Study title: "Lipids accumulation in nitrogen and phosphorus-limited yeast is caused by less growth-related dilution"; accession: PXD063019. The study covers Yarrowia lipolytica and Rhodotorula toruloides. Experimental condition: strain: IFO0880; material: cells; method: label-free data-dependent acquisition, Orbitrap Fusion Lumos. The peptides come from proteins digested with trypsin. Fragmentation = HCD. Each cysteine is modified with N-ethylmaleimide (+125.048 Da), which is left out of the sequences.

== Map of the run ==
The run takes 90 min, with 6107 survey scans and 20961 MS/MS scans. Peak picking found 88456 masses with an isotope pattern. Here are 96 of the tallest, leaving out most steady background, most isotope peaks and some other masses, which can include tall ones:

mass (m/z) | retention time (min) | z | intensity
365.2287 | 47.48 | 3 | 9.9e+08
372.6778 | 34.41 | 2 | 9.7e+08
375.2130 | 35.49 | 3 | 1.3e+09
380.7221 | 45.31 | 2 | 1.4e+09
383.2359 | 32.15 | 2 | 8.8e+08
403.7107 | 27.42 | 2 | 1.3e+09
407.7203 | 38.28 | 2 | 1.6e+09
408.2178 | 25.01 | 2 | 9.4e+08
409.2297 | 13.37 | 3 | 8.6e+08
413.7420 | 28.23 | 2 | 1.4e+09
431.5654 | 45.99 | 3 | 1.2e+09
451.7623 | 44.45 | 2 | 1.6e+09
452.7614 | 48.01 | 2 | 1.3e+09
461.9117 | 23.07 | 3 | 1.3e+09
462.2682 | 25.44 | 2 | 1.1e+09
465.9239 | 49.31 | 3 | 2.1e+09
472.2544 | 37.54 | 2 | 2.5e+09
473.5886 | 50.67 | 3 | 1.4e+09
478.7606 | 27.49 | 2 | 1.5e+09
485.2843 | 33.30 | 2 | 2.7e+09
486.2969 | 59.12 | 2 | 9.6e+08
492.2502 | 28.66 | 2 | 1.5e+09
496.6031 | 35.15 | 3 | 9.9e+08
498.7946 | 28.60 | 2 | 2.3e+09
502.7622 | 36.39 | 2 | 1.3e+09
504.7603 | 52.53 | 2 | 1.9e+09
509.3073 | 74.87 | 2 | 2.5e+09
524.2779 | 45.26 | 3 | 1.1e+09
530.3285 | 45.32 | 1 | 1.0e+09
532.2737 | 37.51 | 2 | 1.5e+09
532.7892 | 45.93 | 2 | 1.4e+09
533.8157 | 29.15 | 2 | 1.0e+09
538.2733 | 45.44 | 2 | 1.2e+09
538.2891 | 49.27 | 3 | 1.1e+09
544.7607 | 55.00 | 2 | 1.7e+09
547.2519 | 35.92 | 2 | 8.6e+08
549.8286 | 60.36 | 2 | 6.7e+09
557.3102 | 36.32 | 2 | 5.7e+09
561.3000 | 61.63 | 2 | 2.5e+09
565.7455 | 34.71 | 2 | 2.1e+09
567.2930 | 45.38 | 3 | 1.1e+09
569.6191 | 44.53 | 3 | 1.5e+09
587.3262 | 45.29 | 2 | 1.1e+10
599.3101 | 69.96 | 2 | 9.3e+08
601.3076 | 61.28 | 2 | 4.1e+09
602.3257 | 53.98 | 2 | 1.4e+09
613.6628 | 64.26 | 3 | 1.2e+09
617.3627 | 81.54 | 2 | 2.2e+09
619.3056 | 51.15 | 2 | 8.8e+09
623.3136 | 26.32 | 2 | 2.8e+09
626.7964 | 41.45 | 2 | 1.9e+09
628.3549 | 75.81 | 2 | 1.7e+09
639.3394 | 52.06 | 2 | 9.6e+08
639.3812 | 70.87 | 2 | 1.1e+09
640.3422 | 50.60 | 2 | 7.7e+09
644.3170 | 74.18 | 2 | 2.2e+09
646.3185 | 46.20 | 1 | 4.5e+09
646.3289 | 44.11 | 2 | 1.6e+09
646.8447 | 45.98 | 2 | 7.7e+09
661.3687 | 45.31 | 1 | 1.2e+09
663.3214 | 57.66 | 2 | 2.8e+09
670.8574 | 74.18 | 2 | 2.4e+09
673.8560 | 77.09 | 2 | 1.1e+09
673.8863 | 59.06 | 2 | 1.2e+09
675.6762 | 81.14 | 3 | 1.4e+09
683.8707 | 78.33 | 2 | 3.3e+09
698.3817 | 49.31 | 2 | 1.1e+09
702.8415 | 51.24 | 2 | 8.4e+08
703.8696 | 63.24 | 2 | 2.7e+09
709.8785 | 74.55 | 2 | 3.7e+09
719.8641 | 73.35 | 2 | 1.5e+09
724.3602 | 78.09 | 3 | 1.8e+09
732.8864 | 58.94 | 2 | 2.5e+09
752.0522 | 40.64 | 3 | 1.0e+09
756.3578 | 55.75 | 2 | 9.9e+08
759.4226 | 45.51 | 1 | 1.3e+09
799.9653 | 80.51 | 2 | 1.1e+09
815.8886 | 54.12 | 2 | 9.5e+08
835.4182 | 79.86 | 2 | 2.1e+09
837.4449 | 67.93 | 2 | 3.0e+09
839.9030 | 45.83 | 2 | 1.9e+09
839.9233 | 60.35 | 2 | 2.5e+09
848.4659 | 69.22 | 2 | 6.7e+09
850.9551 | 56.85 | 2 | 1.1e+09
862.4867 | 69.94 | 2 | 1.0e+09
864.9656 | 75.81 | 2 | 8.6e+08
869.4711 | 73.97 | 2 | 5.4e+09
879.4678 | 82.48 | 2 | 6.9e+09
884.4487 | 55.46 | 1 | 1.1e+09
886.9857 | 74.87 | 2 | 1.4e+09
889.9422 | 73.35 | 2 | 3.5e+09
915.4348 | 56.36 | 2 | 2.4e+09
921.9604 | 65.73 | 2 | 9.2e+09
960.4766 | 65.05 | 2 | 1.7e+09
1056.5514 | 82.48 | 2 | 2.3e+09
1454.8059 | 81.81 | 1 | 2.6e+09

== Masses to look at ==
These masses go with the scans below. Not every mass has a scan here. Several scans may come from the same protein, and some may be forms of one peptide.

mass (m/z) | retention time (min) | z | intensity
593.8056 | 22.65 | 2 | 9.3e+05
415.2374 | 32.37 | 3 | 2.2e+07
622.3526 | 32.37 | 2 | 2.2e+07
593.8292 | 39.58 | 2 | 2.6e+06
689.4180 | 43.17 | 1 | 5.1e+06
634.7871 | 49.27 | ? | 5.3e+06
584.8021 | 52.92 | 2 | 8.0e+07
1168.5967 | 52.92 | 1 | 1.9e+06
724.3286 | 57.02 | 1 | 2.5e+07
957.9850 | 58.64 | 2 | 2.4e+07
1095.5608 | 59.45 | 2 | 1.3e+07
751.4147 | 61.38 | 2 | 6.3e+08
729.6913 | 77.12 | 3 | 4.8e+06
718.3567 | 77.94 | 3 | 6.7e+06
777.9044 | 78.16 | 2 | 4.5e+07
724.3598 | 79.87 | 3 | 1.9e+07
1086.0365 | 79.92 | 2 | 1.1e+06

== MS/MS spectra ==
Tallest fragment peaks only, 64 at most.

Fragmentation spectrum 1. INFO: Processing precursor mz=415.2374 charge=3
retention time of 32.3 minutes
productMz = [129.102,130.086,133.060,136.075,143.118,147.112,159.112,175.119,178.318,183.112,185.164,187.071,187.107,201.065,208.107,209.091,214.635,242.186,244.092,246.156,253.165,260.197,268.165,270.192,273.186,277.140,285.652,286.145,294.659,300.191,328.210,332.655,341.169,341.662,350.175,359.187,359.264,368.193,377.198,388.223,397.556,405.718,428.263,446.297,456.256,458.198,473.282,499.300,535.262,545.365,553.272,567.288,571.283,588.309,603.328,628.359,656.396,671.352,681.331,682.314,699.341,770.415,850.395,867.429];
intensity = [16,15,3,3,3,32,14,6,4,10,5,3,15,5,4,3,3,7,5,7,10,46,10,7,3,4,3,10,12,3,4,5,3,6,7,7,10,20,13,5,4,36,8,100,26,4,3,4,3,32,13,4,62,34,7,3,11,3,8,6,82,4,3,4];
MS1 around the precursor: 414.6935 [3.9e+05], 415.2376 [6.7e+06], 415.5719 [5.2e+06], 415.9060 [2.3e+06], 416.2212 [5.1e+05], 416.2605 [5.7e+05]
Best hit: LRGEDQVSVIK [near certain]
Explained peaks:
y4+: 446.297
b6+: 699.341
b5+: 571.283
y2+: 260.197
y5+: 545.365
y1+: 147.112
b4+: 456.256
y1-H2O+: 129.102
internal VS: 187.107
y1-NH3+: 130.086
internal VS-CO: 159.112
b5-H2O+: 553.272
y6-NH3+: 656.396
b2-NH3+: 253.165
b5++: 286.145
y3+: 359.264
a4+: 428.263
b6-H2O+: 681.331
b6++: 350.175
b2+: 270.192
y2-H2O+: 242.186
b6-NH3++: 341.662
b6-NH3+: 682.314
internal DQ: 244.092
y6-H2O++: 328.210
internal RGED: 458.198
b5-H2O++: 277.140
b8-H2O+: 867.429
internal SVI: 300.191
internal GE: 187.071
b6-H2O++: 341.169
y5++: 273.186

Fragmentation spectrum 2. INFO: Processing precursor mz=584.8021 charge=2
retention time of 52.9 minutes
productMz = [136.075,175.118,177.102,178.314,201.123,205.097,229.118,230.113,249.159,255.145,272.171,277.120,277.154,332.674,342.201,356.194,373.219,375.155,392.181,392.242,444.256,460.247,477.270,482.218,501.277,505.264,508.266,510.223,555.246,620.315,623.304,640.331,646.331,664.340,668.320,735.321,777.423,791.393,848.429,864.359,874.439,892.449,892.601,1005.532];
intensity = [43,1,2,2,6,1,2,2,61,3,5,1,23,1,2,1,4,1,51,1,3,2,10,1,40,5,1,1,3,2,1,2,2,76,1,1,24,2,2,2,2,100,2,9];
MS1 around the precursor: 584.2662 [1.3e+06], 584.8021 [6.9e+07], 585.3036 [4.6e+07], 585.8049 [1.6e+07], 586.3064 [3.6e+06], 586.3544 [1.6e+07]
Best hit: YLDIYGATPR [near certain]
Explained peaks:
y8+: 892.449
y6+: 664.340
a2+: 249.159
b3+: 392.181
imm. Y: 136.075
y5+: 501.277
y7+: 777.423
b2+: 277.154
a4+: 477.270
y9+: 1005.532
internal LD-CO: 201.123
b4+: 505.264
y2+: 272.171
y3+: 373.219
y4+: 444.256
y2-NH3+: 255.145
internal LD: 229.118
internal GAT: 230.113
internal LDI: 342.201
y8-H2O+: 874.439
y6-H2O+: 646.331
y1+: 175.118
y3-NH3+: 356.194
y6++: 332.674

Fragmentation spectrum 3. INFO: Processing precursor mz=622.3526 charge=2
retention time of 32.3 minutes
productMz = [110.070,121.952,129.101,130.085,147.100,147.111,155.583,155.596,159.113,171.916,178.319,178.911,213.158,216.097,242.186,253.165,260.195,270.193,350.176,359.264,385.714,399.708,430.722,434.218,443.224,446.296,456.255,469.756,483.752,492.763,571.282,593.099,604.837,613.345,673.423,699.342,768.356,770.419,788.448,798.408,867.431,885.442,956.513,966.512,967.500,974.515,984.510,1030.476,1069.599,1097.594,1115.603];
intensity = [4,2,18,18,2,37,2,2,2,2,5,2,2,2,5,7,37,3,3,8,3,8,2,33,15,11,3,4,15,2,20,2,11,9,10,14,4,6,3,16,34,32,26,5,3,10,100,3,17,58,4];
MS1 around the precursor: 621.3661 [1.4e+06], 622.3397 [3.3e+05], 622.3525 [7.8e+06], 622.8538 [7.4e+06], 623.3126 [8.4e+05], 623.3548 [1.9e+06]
Same neutral mass as scan 1, in a different charge state and at about the same time. The peaks in common include that scan's b4+, b5+, b6+, b6++, y1+, y2+, y3+ and y4+.
Best hit: LRGEDQVSVIK [near certain]
Explained peaks:
b9+: 984.510
b10+: 1097.594
y1+: 147.111
y2+: 260.195
b8-H2O+: 867.431
b8-H2O++: 434.218
b8+: 885.442
a9+: 956.513
b5+: 571.282
y1-H2O+: 129.101
y1-NH3+: 130.085
a10+: 1069.599
b7+: 798.408
b9-H2O++: 483.752
b8++: 443.224
b6+: 699.342
y4+: 446.296
y9+: 974.515
y6+: 673.423
p-H2O++: 613.345
y3+: 359.264
b7++: 399.708
b2-NH3+: 253.165
a7+: 770.419
y2-H2O+: 242.186
y7+: 788.448
b2+: 270.193
b4+: 456.255
b6++: 350.176
b9++: 492.763
internal VI: 213.158

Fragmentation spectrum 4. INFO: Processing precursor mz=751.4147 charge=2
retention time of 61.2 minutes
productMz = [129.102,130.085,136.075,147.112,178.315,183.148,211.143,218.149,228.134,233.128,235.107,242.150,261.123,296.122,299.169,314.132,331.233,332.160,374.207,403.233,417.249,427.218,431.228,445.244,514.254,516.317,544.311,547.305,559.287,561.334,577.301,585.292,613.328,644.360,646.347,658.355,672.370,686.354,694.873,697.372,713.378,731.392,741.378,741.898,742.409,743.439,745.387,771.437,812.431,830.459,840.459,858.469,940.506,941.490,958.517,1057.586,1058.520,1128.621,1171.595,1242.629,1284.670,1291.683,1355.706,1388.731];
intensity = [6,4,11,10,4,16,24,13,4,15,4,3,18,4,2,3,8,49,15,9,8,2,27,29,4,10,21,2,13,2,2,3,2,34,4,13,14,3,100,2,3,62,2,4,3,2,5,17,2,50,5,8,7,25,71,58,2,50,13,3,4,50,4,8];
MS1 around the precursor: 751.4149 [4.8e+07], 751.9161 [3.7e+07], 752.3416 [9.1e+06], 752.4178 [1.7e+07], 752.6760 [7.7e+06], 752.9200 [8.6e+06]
Best hit: IPYAVQVSPSELAK [near certain]
Explained peaks:
y13++: 694.873
y9+: 958.517
y7+: 731.392
y10+: 1057.586
y12+: 1291.683
y8+: 830.459
y11+: 1128.621
internal PYA: 332.160
y6+: 644.360
b4+: 445.244
internal PYAV: 431.228
y9-NH3+: 941.490
b2+: 211.143
b5+: 544.311
internal PY: 261.123
b7+: 771.437
a2+: 183.148
b3+: 374.207
internal PY-CO: 233.128
b6+: 672.370
b11+: 1171.595
internal PYAVQ: 559.287
internal PYAVQV: 658.355
y2+: 218.149
imm. Y: 136.075
y1+: 147.112
a5+: 516.317
y3+: 331.233
b8+: 858.469
a4+: 417.249
y13+: 1388.731
y9-H2O+: 940.506
y1-H2O+: 129.102
b8-H2O+: 840.459
b13+: 1355.706
internal YA: 235.107
internal VQ: 228.134
y12++: 646.347
b12+: 1284.670
y1-NH3+: 130.085
internal PSE-H2O: 296.122
p-H2O++: 742.409
y13-NH3++: 686.354
y7-H2O+: 713.378
internal PSE: 314.132
internal PSEL: 427.218
y5+: 547.305
a7+: 743.439
internal AVQ: 299.169

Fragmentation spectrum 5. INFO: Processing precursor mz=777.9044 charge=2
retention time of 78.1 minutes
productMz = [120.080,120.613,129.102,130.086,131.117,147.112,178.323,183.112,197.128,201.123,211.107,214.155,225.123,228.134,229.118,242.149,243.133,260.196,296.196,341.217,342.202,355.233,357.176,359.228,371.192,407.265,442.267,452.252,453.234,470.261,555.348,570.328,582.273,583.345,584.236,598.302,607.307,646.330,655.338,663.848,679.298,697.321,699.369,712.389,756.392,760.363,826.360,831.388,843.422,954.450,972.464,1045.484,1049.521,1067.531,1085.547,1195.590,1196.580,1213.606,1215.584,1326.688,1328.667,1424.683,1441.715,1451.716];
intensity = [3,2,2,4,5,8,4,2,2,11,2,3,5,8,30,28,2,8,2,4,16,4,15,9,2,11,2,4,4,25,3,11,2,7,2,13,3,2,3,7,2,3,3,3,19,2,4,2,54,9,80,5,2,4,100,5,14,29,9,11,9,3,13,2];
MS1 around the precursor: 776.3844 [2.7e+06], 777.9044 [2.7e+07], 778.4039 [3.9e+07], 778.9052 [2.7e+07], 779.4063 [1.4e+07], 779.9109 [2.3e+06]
Best hit: IDLQLESGEYFLK [near certain]
Explained peaks:
y9+: 1085.547
y8+: 972.464
y7+: 843.422
b2+: 229.118
y10+: 1213.606
internal LQ: 242.149
b4+: 470.261
y6+: 756.392
b3+: 342.202
internal DLQ: 357.176
y10-NH3+: 1196.580
y12+: 1441.715
y10-H2O++: 598.302
y4+: 570.328
a2+: 201.123
y11+: 1326.688
y3+: 407.265
y8-H2O+: 954.450
y1+: 147.112
y2+: 260.196
y11++: 663.848
b5+: 583.345
internal LE-H2O: 225.123
y10-H2O+: 1195.590
y1-NH3+: 130.086
b4-H2O+: 452.252
b4-NH3+: 453.234
y9-H2O+: 1067.531
internal LQL: 355.233
a5+: 555.348
y12-NH3+: 1424.683
y10++: 607.307
y11-NH3++: 655.338
b6+: 712.389
internal LQ-CO: 214.155
y5+: 699.369
imm. F: 120.080
a4+: 442.267
b2-H2O+: 211.107
internal LE: 243.133
y1-H2O+: 129.102
internal QLE: 371.192

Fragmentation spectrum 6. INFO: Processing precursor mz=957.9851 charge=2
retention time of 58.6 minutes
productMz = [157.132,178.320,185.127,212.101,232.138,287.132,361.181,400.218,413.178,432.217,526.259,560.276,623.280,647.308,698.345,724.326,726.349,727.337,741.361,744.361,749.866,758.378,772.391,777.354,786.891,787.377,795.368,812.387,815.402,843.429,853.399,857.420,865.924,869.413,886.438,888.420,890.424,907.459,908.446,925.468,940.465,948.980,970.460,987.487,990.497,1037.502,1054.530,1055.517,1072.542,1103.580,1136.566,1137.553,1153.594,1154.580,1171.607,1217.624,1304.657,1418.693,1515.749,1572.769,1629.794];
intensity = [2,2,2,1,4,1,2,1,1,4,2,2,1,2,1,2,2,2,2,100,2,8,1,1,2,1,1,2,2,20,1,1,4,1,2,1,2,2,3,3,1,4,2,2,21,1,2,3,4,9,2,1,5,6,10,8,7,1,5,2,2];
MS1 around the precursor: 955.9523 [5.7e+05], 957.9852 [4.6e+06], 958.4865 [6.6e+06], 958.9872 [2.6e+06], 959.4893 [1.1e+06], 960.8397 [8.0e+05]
Best hit: QEERAKTFVAPDEAPAR [toss-up]
Explained peaks:
b8+: 990.497
b7+: 843.429
p-H2O++: 948.980
y10+: 1072.542
y9+: 925.468
y10-NH3+: 1055.517
y9-NH3+: 908.446
b14++: 786.891
y10-H2O+: 1054.530
b14+: 1572.769
y9-H2O+: 907.459
y5-NH3+: 526.259

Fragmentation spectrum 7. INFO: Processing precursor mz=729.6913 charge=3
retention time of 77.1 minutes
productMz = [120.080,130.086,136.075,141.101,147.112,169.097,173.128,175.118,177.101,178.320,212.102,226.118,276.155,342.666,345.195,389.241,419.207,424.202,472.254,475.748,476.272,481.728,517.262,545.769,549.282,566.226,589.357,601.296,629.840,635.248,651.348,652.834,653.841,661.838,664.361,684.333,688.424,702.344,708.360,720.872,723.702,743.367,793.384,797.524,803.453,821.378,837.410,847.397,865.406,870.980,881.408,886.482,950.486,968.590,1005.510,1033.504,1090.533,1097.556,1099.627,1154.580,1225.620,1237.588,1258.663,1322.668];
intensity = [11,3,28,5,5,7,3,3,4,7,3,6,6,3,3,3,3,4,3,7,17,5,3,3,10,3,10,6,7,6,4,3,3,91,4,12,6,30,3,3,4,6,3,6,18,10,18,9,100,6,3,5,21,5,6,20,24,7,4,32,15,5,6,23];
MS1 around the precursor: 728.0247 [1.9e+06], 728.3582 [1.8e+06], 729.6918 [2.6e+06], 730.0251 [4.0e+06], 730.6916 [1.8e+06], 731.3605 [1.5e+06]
Best hit: VRTDETYPAGFM(+15.99)DVISIEK [near certain]
Explained peaks:
b7+: 865.406
y12++: 661.838
y10+: 1154.580
b6+: 702.344
imm. Y: 136.075
y12+: 1322.668
y8+: 950.486
b9+: 1033.504
y7+: 803.453
a7+: 837.410
y4+: 476.272
y11+: 1225.620
b6-H2O+: 684.333
b2-NH3++: 120.080
y5+: 589.357
y9++: 549.282
b7-H2O+: 847.397
y9+: 1097.556
y12-CH4SO++: 629.840
internal PA: 169.097
y8++: 475.748
y12-CH4SO+: 1258.663
internal PAG: 226.118
y13++: 743.367
internal PAGFM(+15.99)D: 635.248
y2+: 276.155
y6+: 688.424
b5+: 601.296
internal PA-CO: 141.101
b11+: 1237.588
y1+: 147.112
b8++: 481.728
b7-H2O++: 424.202
b4+: 472.254
b6-H2O++: 342.666
y3+: 389.241
p-CH4SO+++: 708.360
y12-H2O++: 652.834
y1-NH3+: 130.086

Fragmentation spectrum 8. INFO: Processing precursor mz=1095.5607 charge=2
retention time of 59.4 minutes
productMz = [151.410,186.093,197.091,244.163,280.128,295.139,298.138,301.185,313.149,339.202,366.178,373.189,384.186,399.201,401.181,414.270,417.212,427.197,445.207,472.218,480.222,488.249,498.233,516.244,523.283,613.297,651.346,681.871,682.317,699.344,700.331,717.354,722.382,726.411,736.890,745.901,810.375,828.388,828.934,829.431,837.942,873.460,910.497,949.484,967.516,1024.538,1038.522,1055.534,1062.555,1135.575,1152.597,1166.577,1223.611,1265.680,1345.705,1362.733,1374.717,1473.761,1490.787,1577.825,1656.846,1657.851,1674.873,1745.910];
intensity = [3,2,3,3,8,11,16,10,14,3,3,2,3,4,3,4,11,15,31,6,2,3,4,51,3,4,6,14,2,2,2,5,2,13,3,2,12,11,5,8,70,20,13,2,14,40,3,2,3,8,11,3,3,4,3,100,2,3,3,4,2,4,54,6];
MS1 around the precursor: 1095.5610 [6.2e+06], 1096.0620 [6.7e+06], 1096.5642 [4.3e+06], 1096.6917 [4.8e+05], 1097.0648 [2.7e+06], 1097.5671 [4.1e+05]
Best hit: WVETPLNPTGESRSIAAYAK [long shot]
Explained peaks:
y16++: 837.942
y16+: 1674.873
b4+: 516.244
internal NPT: 313.149
internal NPT-H2O: 295.139
y11+: 1152.597
y16-NH3++: 829.431
y11-NH3+: 1135.575
y16-H2O++: 828.934
y15+: 1577.825
b4-H2O+: 498.233
b5+: 613.297
y16-NH3+: 1657.851
y5+: 523.283
b9+: 1038.522
a4+: 488.249

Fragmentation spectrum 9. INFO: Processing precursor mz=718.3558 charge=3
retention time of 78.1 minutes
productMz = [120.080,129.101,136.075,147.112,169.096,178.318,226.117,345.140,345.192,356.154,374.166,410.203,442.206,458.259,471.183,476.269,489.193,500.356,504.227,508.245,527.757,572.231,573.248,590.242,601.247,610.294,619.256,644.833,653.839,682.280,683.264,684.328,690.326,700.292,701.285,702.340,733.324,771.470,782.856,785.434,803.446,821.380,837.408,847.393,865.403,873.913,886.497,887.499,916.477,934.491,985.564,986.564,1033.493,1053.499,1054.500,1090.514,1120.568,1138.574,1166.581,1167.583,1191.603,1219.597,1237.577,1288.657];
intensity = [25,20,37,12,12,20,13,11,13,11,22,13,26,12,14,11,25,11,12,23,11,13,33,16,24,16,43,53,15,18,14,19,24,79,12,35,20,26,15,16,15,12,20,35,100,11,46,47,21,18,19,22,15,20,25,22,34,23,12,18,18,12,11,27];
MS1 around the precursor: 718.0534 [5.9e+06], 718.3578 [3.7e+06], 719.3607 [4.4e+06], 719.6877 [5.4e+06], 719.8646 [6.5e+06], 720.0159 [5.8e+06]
Best hit: no reliable match

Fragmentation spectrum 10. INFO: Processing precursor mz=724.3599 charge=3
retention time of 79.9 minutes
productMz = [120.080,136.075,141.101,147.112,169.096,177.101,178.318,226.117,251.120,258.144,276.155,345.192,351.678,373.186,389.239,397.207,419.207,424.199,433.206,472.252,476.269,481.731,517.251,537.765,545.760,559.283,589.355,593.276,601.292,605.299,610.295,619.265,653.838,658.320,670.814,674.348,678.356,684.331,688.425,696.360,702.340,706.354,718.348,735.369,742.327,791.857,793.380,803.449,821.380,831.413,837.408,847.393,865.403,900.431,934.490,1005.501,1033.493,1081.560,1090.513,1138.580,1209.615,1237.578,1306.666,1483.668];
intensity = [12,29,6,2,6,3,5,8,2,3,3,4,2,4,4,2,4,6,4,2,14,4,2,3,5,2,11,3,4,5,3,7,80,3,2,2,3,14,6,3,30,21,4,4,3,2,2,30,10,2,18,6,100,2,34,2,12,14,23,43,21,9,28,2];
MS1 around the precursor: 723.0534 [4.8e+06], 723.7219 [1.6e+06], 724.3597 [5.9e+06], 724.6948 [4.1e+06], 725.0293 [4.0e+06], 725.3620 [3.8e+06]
Compared with scan 7, this peptide measures about 15.99 Da lighter. The peaks in common include scan 7's b11+, y1+, y2+, y3+, y4+, y5+, y6+ and y7+. Shifted by that mass: that scan's y8+ to 934.490, y9+ to 1081.560, y10+ to 1138.580, y11+ to 1209.615, y12+ to 1306.666.
Best hit: VRTDETYPAGFMDVISIEK [near certain]
Explained peaks:
b7+: 865.403
y12++: 653.838
y10+: 1138.580
y8+: 934.490
b6+: 702.340
y7+: 803.449
imm. Y: 136.075
y12+: 1306.666
b10+: 1090.513
y11+: 1209.615
a7+: 837.408
b6-H2O+: 684.331
y9+: 1081.560
y4+: 476.269
b2-NH3++: 120.080
b9+: 1033.493
y5+: 589.355
b11+: 1237.578
internal PAG: 226.117
y6+: 688.425
b7-H2O+: 847.393
b7-H2O++: 424.199
internal PA-CO: 141.101
internal PA: 169.096
b10++: 545.760
y13++: 735.369
b8++: 481.731
p-H2O+++: 718.348
internal PAGF: 373.186
b7++: 433.206
b5+: 601.292
y3+: 389.239
y2+: 276.155
b11-H2O++: 610.295
b13++: 742.327
y2-H2O+: 258.144
y1+: 147.112
b4+: 472.252
b9++: 517.251
a9+: 1005.501
b14++: 791.857
b6++: 351.678
a6+: 674.348

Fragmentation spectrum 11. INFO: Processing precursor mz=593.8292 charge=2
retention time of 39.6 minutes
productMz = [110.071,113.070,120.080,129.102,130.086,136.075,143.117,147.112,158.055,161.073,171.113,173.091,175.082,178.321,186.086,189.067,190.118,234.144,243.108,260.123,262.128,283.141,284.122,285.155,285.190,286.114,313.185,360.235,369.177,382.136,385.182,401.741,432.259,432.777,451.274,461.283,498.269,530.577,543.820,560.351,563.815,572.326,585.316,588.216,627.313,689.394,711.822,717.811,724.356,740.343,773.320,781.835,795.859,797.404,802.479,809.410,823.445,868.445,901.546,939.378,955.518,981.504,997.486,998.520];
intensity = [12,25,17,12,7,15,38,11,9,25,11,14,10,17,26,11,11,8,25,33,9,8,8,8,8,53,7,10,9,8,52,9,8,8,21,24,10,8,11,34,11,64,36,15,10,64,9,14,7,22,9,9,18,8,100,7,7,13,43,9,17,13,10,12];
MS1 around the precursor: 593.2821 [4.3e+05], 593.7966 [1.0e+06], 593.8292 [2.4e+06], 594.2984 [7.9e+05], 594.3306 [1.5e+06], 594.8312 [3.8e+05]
Best hit: not identified

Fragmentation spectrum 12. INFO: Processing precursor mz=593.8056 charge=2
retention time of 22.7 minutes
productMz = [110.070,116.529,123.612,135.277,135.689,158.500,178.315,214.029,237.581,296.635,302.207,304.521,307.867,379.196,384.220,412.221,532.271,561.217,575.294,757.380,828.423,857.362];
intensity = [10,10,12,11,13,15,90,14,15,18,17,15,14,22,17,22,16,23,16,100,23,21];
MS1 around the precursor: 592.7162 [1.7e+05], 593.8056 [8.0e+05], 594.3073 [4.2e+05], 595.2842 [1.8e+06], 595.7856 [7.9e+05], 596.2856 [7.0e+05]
Best hit: SASLAPQDAQAK [very likely]
Explained peaks:
y7+: 757.380
y8+: 828.423
b5-H2O+: 412.221
y7++: 379.196
y5+: 532.271

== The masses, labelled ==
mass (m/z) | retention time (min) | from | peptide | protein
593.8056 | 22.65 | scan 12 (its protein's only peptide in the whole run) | SASLAPQDAQAK | Mitochondrial import inner membrane translocase subunit TIM13 (A0A0K3CTN8) (rests on one peptide)
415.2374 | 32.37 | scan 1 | LRGEDQVSVIK | BY PROTMAP: gi|647403126|emb|CDR49284.1| RHTO0S25e00430g1_1 [Rhodosporidium toruloides] (A0A0K3CPU4)
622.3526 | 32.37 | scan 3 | LRGEDQVSVIK | BY PROTMAP: gi|647403126|emb|CDR49284.1| RHTO0S25e00430g1_1 [Rhodosporidium toruloides] (A0A0K3CPU4)
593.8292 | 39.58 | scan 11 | unknown | -
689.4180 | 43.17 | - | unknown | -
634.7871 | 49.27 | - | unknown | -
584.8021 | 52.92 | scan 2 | YLDIYGATPR | histidine--tRNA ligase (A0A2T0AHM0)
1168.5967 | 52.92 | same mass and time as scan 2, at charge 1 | YLDIYGATPR | histidine--tRNA ligase (A0A2T0AHM0)
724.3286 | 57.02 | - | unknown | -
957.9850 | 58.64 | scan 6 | QEERAKTFVAPDEAPAR (only a guess) | a variant or close relative of KRR1 small subunit processome component (A0A0K3CC05), if the peptide is right
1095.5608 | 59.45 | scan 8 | WVETPLNPTGESRSIAAYAK (only a guess) | BY PROTMAP: gi|647403126|emb|CDR49284.1| RHTO0S25e00430g1_1 [Rhodosporidium toruloides] (A0A0K3CPU4), if the peptide is right
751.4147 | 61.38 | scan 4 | IPYAVQVSPSELAK | histidine--tRNA ligase (A0A2T0AHM0)
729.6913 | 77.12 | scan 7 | VRTDETYPAGFM(+15.99)DVISIEK | 40S ribosomal protein S4 (A0A2T0AHZ5)
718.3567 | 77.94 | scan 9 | unknown | -
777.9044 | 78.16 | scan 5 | IDLQLESGEYFLK | KRR1 small subunit processome component (A0A0K3CC05)
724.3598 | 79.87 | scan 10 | VRTDETYPAGFMDVISIEK | 40S ribosomal protein S4 (A0A2T0AHZ5)
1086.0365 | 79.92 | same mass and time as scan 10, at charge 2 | VRTDETYPAGFMDVISIEK | 40S ribosomal protein S4 (A0A2T0AHZ5)

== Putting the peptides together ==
- Scans 2 and 4: 2 peptides of histidine--tRNA ligase (AAT19DRAFT_8575, A0A2T0AHM0). These scans cover residues 343-352 and 532-545 of its 582 residues.